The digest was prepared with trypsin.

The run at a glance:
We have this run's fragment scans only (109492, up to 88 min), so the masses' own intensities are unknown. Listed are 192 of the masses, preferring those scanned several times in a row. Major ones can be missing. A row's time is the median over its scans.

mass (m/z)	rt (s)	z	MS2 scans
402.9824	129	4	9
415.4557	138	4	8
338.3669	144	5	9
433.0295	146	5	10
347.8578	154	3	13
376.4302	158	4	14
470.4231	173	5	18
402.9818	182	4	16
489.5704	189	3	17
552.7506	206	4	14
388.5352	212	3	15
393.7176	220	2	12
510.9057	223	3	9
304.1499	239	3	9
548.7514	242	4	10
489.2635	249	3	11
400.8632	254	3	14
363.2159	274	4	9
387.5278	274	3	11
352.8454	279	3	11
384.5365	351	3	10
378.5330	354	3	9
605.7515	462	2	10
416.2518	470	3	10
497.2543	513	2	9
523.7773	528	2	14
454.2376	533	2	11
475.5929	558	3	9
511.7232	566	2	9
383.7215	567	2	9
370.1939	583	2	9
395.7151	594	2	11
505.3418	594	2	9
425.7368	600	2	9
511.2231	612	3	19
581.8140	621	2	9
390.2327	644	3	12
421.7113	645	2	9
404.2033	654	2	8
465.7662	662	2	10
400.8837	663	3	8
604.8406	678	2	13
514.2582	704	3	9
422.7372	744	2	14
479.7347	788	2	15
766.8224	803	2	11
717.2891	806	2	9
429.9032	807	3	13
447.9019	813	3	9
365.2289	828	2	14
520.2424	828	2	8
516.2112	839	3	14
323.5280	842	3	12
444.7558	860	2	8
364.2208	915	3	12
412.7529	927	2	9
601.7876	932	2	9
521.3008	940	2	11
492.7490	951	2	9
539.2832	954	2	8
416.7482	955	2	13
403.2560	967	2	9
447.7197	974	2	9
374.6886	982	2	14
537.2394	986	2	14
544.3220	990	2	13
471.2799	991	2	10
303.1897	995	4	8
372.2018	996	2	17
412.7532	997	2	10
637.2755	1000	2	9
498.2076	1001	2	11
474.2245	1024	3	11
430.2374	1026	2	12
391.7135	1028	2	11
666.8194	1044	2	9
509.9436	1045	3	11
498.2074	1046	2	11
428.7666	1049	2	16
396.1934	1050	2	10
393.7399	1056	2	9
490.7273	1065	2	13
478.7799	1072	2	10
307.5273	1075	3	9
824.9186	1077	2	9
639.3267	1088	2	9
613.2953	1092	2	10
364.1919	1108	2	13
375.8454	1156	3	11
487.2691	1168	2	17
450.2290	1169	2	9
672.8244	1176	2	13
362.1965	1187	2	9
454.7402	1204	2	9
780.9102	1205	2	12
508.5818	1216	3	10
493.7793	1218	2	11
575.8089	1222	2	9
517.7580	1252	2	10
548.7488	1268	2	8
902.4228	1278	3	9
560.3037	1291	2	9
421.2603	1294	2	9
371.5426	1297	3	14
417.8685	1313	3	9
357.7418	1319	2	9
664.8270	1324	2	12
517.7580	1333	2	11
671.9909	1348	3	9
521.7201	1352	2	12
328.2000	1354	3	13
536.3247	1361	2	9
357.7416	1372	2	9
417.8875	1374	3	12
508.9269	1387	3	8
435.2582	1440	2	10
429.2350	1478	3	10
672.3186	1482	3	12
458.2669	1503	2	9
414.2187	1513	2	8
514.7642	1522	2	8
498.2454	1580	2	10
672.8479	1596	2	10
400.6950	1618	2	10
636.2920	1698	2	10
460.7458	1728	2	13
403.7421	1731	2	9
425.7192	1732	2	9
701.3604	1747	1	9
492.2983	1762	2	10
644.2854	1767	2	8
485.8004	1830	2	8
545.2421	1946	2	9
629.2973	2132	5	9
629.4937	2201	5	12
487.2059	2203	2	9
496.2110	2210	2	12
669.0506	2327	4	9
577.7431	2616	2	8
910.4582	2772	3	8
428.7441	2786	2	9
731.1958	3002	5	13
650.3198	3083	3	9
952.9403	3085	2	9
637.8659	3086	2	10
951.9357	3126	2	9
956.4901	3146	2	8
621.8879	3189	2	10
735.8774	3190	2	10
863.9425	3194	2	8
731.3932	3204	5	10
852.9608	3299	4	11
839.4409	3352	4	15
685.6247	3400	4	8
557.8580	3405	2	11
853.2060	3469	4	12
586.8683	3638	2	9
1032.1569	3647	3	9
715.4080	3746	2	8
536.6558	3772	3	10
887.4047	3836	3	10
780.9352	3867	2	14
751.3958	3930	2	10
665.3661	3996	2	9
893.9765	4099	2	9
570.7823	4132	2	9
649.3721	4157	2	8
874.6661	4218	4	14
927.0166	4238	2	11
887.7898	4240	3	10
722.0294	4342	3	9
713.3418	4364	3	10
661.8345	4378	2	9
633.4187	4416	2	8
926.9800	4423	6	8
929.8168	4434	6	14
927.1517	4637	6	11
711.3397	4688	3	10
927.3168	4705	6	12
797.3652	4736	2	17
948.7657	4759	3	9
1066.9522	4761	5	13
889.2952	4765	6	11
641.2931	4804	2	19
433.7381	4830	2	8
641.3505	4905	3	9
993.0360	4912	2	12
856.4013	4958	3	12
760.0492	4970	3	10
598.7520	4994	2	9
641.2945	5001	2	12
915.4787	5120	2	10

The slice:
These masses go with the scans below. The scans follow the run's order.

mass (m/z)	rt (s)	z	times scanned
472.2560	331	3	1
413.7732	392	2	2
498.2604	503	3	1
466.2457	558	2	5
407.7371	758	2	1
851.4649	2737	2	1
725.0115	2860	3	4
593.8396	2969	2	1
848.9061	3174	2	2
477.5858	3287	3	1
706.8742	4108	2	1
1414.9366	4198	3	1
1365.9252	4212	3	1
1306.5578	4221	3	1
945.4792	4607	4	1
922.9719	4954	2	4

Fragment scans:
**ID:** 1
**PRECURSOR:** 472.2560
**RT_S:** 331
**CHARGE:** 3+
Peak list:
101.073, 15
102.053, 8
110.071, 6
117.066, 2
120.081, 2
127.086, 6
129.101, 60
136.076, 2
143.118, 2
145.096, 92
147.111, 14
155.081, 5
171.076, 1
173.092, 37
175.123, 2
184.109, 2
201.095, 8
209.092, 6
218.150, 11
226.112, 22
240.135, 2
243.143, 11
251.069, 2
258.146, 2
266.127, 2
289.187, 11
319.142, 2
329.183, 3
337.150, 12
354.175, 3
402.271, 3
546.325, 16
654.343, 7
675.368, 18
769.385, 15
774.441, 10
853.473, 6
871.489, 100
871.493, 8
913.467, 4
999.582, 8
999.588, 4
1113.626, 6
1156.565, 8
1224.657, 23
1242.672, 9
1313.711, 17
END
Ions assigned:
147.11	y1 +K
218.15	y2 +A
289.19	y3 +A
145.10	y3 2+
402.27	y4 +I
546.33	y6 +GS
675.37	y7 +E
774.44	y8 +V
871.49	y9 +P
999.58	y10 +K
1113.63	y11 +N
1242.67	y12 +E
1313.71	y13 +A
173.09	b2 +TA
129.10	y1-H2O
329.18	y7-H2O 2+
853.47	y9-H2O
1224.66	y12-H2O
155.08	b2-H2O
240.14	int(GSI-H2O)
258.15	int(GSI)
Candidate: TAENKPVEGSIAAK (99%)

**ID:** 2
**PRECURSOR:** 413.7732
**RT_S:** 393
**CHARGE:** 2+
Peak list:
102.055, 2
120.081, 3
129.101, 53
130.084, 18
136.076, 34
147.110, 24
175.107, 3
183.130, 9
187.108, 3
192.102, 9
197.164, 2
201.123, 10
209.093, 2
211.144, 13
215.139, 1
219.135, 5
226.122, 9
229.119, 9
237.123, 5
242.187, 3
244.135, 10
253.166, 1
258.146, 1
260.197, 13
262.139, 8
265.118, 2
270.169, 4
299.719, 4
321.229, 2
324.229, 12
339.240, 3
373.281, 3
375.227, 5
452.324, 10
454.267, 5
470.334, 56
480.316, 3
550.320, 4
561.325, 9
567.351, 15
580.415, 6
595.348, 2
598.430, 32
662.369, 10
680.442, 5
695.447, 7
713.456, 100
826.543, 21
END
Ions assigned:
147.11	y1 +K
260.20	y2 +L
373.28	y3 +L
470.33	y4 +P
598.43	y5 +K
299.72	y5 2+
713.46	y6 +D
229.12	b2 +ID
454.27	b4 +KP
567.35	b5 +L
680.44	b6 +L
129.10	y1-H2O
242.19	y2-H2O
452.32	y4-H2O
695.45	y6-H2O
550.32	b5-NH3
201.12	a2
826.54	prec
211.14	int(PL)
324.23	int(PLL)
339.24	int(KPL)
Candidate: IDKPLLK (98%)

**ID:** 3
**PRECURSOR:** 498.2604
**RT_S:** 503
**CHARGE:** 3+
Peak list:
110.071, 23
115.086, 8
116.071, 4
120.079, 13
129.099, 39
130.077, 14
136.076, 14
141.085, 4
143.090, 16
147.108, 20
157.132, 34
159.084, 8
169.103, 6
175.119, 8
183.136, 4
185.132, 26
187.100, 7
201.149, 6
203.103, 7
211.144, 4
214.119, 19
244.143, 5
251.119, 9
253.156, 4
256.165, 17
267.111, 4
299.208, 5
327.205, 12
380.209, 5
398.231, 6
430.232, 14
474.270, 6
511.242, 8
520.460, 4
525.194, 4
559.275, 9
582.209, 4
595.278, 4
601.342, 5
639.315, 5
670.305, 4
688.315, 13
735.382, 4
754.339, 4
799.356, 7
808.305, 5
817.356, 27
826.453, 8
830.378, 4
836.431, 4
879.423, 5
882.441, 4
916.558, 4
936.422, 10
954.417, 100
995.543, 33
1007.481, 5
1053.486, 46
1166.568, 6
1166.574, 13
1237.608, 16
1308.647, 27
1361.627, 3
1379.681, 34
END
Ions assigned:
430.23	y4
559.28	y5 +E
688.32	y6 +E
817.36	y7 +E
954.42	y8 +H
1053.49	y9 +V
1166.57	y10 +L
1237.61	y11 +A
1308.65	y12 +A
1379.68	y13 +A
256.17	b3 +IAA
327.21	b4 +A
670.31	y6-H2O
799.36	y7-H2O
157.13	a2
299.21	a4
214.12	int(AAA)
267.11	int(HE)
525.19	int(HEEE)
110.07	immonium H
Candidate: IAAALVHEEEGPEK (99%)

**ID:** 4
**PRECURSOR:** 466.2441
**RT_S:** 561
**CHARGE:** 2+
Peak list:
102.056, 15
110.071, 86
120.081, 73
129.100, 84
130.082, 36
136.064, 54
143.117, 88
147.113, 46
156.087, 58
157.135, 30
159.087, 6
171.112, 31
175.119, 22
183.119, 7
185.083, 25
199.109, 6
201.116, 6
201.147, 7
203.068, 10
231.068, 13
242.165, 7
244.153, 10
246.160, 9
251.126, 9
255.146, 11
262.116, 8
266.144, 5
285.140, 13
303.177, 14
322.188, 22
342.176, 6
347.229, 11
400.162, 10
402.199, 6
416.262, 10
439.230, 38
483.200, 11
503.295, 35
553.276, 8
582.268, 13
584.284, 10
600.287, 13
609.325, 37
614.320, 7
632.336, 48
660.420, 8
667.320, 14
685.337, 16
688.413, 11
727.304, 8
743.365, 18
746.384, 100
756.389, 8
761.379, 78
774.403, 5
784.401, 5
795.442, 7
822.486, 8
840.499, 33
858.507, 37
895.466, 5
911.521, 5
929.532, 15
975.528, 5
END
Ions assigned:
175.12	y1 +R
303.18	y2 +Q
416.26	y3 +L
503.30	y4 +S
632.34	y5 +E
761.38	y6 +E
171.11	b2 +GL
614.32	y5-H2O
743.37	y6-H2O
143.12	a2
102.06	immonium E
Candidate: GLEESLQR (99%)

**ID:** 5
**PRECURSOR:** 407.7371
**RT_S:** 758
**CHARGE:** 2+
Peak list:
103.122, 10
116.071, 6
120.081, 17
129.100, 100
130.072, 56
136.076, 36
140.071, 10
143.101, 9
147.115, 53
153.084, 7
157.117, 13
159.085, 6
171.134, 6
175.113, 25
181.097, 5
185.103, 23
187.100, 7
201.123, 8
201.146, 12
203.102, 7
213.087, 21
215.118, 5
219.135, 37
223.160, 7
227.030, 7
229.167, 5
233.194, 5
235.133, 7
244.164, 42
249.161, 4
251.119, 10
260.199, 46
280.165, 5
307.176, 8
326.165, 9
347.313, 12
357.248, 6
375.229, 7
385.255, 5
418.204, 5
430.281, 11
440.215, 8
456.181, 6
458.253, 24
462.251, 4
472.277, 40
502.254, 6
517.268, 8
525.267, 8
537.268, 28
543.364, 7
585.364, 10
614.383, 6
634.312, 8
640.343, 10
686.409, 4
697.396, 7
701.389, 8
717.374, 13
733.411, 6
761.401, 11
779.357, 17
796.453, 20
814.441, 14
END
Ions assigned:
147.12	y1 +K
260.20	y2 +I
375.23	y3 +D
472.28	y4 +P
585.36	y5 +L
686.41	y6 +T
213.09	b2-NH3
326.17	b3-NH3
537.27	b5-H2O
Candidate: QTLPDIK (95%)

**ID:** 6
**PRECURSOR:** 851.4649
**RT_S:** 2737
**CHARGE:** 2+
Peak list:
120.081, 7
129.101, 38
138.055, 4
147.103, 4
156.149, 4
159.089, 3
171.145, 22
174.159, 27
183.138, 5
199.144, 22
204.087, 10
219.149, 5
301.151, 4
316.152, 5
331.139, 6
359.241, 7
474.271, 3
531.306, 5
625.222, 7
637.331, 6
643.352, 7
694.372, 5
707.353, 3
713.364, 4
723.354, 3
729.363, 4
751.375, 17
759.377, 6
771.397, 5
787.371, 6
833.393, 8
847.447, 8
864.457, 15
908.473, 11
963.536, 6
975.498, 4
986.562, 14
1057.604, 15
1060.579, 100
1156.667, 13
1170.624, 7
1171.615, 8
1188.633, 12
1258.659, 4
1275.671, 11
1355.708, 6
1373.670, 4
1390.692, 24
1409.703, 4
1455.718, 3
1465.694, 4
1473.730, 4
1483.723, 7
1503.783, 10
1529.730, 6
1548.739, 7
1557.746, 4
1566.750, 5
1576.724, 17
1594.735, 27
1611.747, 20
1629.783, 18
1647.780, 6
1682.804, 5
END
Ions assigned:
986.56	y10
1057.60	y11 +A
1156.67	y12 +V
316.15	b3 +TVD
771.40	b8
Candidate: TVDEVVAGGSDIIIVGR as its M+2 isotope (65%) / none of these (35%)

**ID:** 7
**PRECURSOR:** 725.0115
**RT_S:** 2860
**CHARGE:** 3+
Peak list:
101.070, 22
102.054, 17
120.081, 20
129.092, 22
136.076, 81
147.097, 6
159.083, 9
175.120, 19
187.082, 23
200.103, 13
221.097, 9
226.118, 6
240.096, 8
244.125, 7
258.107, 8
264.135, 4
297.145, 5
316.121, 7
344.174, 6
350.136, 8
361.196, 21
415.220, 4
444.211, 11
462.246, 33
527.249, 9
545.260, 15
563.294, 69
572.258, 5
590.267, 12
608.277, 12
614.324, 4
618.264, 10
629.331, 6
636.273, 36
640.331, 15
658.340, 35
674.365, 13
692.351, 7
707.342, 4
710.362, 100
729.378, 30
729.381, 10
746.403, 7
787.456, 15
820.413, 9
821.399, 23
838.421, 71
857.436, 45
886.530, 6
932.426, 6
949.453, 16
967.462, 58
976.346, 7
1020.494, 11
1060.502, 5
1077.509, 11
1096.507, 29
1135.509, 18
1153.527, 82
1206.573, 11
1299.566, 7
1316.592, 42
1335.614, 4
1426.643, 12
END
Ions assigned:
175.12	y1 +R
361.20	y2 +W
462.25	y3 +T
563.29	y4 +T
710.36	y5 +F
838.42	y6 +Q
967.46	y7 +E
1096.51	y8 +E
1153.53	y9 +G
1316.59	y10 +Y
444.21	b4
545.26	b5 +T
658.34	b6 +L
729.38	b7 +A
857.44	b8 +Q
1020.49	b9 +Y
1206.57	b11 +GE
1335.61	b12 +E
344.17	y2-NH3
692.35	y5-H2O
820.41	y6-H2O
821.40	y6-NH3
949.45	y7-H2O
1135.51	y9-H2O
1299.57	y10-NH3
1426.64	y11-H2O
226.12	b2-H2O
527.25	b5-H2O
640.33	b6-H2O
1060.50	b10-NH3
200.10	int(AQ)
240.10	int(EQ-H2O)
258.11	int(EQ)
350.14	int(YGE)
415.22	int(AETL)
101.07	immonium Q
102.05	immonium E
120.08	immonium F
136.08	immonium Y
Candidate: DKAETLAQYGEEQFTTWR (99%)

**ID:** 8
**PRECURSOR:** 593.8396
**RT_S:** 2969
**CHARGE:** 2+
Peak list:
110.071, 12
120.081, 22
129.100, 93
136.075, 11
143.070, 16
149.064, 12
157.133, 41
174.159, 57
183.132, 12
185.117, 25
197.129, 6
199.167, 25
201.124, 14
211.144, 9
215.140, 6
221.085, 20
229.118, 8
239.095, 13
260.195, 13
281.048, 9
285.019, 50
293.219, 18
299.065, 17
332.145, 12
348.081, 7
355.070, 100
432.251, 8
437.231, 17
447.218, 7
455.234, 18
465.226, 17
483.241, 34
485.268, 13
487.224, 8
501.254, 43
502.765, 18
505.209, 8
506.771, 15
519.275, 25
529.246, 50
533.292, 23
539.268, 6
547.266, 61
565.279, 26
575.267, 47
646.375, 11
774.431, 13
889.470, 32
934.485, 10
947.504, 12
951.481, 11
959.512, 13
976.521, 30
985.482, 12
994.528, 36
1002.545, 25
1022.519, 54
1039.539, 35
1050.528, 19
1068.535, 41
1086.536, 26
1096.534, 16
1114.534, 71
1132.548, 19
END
Ions assigned:
260.20	y2 +LK
432.25	y4 +GD
533.29	y5 +T
646.38	y6 +I
774.43	y7 +Q
889.47	y8 +D
1002.55	y9 +L
129.10	y1-H2O
157.13	a2
Candidate: AILDQITGDLK (90%)

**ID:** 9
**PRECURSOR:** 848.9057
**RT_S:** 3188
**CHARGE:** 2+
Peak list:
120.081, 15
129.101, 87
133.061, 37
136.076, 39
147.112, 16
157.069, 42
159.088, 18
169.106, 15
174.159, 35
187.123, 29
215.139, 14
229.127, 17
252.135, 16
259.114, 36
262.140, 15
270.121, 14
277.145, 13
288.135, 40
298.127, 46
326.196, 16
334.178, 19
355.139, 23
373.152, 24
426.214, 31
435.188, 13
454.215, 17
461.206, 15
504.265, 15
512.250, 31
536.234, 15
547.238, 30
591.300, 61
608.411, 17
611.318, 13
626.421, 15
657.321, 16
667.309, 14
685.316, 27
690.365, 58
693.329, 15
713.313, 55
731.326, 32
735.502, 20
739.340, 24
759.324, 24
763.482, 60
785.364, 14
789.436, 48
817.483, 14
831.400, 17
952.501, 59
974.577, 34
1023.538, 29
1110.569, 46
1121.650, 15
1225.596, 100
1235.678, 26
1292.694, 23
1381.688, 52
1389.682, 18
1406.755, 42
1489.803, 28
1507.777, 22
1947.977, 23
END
Ions assigned:
147.11	y1 +K
262.14	y2 +D
504.27	y4 +EL
591.30	y5 +S
690.37	y6 +V
789.44	y7 +V
952.50	y8 +Y
1023.54	y9 +A
1110.57	y10 +S
1225.60	y11 +D
1381.69	y13 +GV
373.15	b3 +EWG
129.10	y1-H2O
355.14	b3-H2O
288.14	a2
334.18	int(AYV)
136.08	immonium Y
Candidate: EWGVDSAYVVSELDK (99%)

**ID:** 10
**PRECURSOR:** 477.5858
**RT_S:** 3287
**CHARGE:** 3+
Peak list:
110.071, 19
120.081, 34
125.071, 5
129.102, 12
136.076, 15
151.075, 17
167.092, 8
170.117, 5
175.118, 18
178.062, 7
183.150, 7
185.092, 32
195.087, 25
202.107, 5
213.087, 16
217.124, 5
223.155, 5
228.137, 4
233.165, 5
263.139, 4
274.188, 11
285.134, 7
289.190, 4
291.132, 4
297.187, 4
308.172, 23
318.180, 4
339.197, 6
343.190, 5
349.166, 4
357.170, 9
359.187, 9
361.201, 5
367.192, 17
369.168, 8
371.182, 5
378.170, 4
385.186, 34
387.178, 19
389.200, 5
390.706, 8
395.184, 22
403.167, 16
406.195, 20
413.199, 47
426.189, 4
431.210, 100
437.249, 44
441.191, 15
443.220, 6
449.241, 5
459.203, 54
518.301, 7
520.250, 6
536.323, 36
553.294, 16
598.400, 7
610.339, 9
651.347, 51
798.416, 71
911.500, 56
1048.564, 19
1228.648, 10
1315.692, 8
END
Ions assigned:
175.12	y1 +R
274.19	y2 +V
437.25	y3 +Y
536.32	y4 +V
651.35	y5 +D
798.42	y6 +F
911.50	y7 +L
1048.56	y8 +H
553.29	y9 2+ +G
213.09	b2 +DP
520.25	b5 +IGH
390.71	b7 2+ +LF
308.17	b6-H2O 2+
185.09	a2
167.09	int(GH-CO)
195.09	int(GH)
263.14	int(VY)
110.07	immonium H
120.08	immonium F
136.08	immonium Y
Candidate: DPIGHLFDVYVR (99%)

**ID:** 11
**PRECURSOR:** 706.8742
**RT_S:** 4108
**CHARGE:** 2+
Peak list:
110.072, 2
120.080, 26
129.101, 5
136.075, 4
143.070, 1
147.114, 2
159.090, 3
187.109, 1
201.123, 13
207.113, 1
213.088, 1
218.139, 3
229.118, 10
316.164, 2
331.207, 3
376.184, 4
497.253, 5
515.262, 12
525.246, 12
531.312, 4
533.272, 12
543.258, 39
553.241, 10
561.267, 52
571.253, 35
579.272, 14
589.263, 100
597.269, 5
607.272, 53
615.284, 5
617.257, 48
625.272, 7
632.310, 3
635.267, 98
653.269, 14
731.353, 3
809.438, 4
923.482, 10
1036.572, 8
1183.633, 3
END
Ions assigned:
147.11	y1 +K
809.44	y7
923.48	y8 +N
1036.57	y9 +L
1183.63	y10 +F
229.12	b2 +DL
376.18	b3 +F
129.10	y1-H2O
201.12	a2
120.08	immonium F
136.08	immonium Y
Candidate: DLFLNYDSLLAK as its M+1 isotope (70%) / none of these (30%)

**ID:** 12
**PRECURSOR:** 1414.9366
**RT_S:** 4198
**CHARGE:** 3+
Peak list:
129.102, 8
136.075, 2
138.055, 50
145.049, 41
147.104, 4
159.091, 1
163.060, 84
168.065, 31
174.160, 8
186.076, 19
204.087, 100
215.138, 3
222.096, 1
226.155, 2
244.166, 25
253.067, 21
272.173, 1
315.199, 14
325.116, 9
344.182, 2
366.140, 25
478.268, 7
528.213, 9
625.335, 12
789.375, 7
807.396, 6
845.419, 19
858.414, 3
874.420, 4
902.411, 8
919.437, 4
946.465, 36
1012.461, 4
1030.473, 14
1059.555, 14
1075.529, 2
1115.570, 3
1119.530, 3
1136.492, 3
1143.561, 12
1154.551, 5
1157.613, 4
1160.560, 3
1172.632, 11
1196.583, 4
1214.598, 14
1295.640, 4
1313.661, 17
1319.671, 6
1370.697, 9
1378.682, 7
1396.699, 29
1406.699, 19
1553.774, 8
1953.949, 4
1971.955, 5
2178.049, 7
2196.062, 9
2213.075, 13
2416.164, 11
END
Ions assigned:
244.17	y2 +PK
315.20	y3 +A
478.27	y4 +Y
625.34	y5 +F
845.42	y7 +GY
946.47	y8 +T
1059.56	y9 +I
1172.63	y10 +L
1319.67	y11 +M(+15.99)
1406.70	y12 +S
1553.77	y13 +F
344.18	b3 +EIT
807.40	b7
1154.55	b10 +SM(+15.99)L
129.10	y1-H2O
226.16	y2-H2O
1953.95	y17-NH3
789.38	b7-H2O
215.14	a2
138.06	HexNAc fragment
168.07	HexNAc-2H2O
186.08	HexNAc-H2O
204.09	HexNAc
366.14	HexHexNAc
2213.08	Y0
2416.16	Y1
136.08	immonium Y
Candidate: EITTTNFSM(+15.99)LITGYFYAPK carrying about 2029 Da of N-glycan of unsettled composition, taking the precursor as the M+1 isotope peak (90%)

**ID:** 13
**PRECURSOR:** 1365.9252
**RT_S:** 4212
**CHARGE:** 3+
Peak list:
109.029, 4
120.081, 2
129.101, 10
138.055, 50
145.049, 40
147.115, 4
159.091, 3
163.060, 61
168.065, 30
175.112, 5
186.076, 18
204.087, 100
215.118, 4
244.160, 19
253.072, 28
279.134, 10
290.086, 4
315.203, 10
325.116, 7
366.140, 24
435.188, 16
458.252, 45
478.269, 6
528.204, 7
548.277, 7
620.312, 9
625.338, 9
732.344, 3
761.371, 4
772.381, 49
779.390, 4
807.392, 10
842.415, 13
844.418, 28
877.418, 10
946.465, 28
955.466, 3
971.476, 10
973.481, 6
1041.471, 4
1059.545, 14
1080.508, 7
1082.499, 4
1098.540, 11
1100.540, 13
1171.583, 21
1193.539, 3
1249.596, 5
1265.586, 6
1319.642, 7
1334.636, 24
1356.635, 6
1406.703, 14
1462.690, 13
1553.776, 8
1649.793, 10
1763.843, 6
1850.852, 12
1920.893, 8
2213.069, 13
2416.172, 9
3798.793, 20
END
Ions assigned:
147.12	y1 +K
315.20	y3 +AP
478.27	y4 +Y
625.34	y5 +F
946.47	y8 +TGY
1059.55	y9 +I
1406.70	y12 +SM(+15.99)L
1553.78	y13 +F
807.39	b7
1041.47	b9 +SM(+15.99)
129.10	y1-H2O
1649.79	y14-H2O
1249.60	b11-H2O
138.06	HexNAc fragment
168.07	HexNAc-2H2O
186.08	HexNAc-H2O
204.09	HexNAc
366.14	HexHexNAc
2213.07	Y0
2416.17	Y1
120.08	immonium F
Candidate: EITTTNFSM(+15.99)LITGYFYAPK carrying about 1882 Da of N-glycan of unsettled composition, taking the precursor as the M+1 isotope peak (90%)

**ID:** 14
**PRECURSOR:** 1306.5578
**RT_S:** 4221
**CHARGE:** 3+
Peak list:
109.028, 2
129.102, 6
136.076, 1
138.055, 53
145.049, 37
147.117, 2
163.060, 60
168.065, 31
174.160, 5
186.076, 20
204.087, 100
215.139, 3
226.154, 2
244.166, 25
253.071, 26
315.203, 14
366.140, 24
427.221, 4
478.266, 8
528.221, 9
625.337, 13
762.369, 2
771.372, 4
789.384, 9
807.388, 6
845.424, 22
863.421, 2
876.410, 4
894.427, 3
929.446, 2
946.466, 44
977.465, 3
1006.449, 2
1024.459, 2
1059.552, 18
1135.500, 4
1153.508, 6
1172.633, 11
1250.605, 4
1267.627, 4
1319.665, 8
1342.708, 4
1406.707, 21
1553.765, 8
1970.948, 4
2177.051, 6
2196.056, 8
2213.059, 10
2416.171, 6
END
Ions assigned:
244.17	y2 +PK
315.20	y3 +A
478.27	y4 +Y
625.34	y5 +F
845.42	y7 +GY
946.47	y8 +T
1059.55	y9 +I
1172.63	y10 +L
1319.67	y11 +M(+15.99)
1406.71	y12 +S
1553.77	y13 +F
1970.95	y17
807.39	b7
894.43	b8 +S
1267.63	b11 +M(+15.99)LI
129.10	y1-H2O
226.15	y2-H2O
771.37	y6-NH3
929.45	y8-NH3
1342.71	y12-CH4SO
977.47	y17-NH3 2+
427.22	b4-H2O
789.38	b7-H2O
876.41	b8-H2O
1250.61	b11-NH3
215.14	a2
138.06	HexNAc fragment
168.07	HexNAc-2H2O
186.08	HexNAc-H2O
204.09	HexNAc
366.14	HexHexNAc
2213.06	Y0
2416.17	Y1
136.08	immonium Y
Candidate: EITTTN(+1702.58)FSM(+15.99)LITGYFYAPK as its M+2 isotope (90%)

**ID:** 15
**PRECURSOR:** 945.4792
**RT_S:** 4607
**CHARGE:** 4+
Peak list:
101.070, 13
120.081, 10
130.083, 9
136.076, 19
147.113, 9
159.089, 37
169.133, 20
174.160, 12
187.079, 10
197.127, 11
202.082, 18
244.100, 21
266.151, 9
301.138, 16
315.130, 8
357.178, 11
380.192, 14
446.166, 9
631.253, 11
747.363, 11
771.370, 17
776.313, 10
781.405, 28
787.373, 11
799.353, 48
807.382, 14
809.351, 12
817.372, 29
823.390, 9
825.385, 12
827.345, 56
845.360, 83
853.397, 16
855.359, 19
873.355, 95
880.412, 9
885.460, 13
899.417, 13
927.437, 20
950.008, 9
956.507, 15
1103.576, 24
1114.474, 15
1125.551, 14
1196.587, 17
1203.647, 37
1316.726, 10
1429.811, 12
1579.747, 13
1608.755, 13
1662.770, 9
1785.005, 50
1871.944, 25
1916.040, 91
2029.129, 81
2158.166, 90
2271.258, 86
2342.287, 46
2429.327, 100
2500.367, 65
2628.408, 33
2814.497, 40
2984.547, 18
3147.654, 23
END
Ions assigned:
147.11	y1 +K
1203.65	y10
1316.73	y11 +I
1429.81	y12 +L
1785.01	y15 +NQL
1916.04	y16 +M
2029.13	y17 +I
2158.17	y18 +E
2271.26	y19 +L
2342.29	y20 +A
2429.33	y21 +S
2500.37	y22 +A
2628.41	y23 +Q
2814.50	y25 +GE
2984.55	y27 +GL
3147.65	y28 +Y
446.17	b4
631.25	b6 +GQ
950.01	y16-NH3 2+
315.13	int(GEQ)
357.18	int(GLGE)
380.19	int(IHE)
101.07	immonium Q
136.08	immonium Y
159.09	immonium W
Candidate: GSWDGQYGLGEQASALEIMNQLLIHERPPPLTEK as its M+1 isotope (98%)

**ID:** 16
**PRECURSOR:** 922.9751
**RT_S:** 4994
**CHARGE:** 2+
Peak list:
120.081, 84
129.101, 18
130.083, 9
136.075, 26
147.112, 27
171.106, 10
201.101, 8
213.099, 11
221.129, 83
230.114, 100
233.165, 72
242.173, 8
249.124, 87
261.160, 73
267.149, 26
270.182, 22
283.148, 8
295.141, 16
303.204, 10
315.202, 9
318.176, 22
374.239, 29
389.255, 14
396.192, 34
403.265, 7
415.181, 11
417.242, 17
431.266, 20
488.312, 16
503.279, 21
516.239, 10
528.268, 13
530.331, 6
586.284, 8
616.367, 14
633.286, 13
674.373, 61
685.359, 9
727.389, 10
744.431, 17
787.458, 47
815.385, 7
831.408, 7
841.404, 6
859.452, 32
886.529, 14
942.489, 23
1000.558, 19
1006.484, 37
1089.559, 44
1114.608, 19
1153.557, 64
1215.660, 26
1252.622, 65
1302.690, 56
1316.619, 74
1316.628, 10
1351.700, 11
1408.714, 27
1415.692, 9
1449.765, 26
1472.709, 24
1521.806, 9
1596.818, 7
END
Ions assigned:
147.11	y1 +K
488.31	y4 +IDI
674.37	y6 +GE
787.46	y7 +I
886.53	y8 +V
1000.56	y9 +N
1114.61	y10 +N
1215.66	y11 +T
1302.69	y12 +S
1449.77	y13 +F
1596.82	y14 +F
249.12	b2 +TF
396.19	b3 +F
129.10	y1-H2O
1153.56	b10-H2O
221.13	a2
270.18	int(VIG)
415.18	int(GEID)
120.08	immonium F
Candidate: TFFFSTNNVIGEIDIK (99%)

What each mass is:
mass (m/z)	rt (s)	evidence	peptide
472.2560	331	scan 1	TAENKPVEGSIAAK
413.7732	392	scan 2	IDKPLLK
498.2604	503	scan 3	IAAALVHEEEGPEK
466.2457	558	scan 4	GLEESLQR
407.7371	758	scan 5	QTLPDIK
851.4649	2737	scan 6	TVDEVVAGGSDIIIVGR as its M+2 isotope (uncertain)
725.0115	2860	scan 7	DKAETLAQYGEEQFTTWR
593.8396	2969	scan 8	AILDQITGDLK
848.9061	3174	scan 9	EWGVDSAYVVSELDK
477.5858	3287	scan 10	DPIGHLFDVYVR
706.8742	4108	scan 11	DLFLNYDSLLAK as its M+1 isotope (uncertain)
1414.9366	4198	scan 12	EITTTNFSM(+15.99)LITGYFYAPK with an N-glycan of about 2029 Da, composition not settled, taking the precursor as the M+1 isotope peak
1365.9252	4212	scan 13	EITTTNFSM(+15.99)LITGYFYAPK, glycosylated (about 1882 Da of glycan, composition uncertain), taking the precursor as the M+1 isotope peak
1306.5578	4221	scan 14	EITTTN(+1702.58)FSM(+15.99)LITGYFYAPK as its M+2 isotope
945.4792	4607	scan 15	GSWDGQYGLGEQASALEIMNQLLIHERPPPLTEK as its M+1 isotope
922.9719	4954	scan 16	TFFFSTNNVIGEIDIK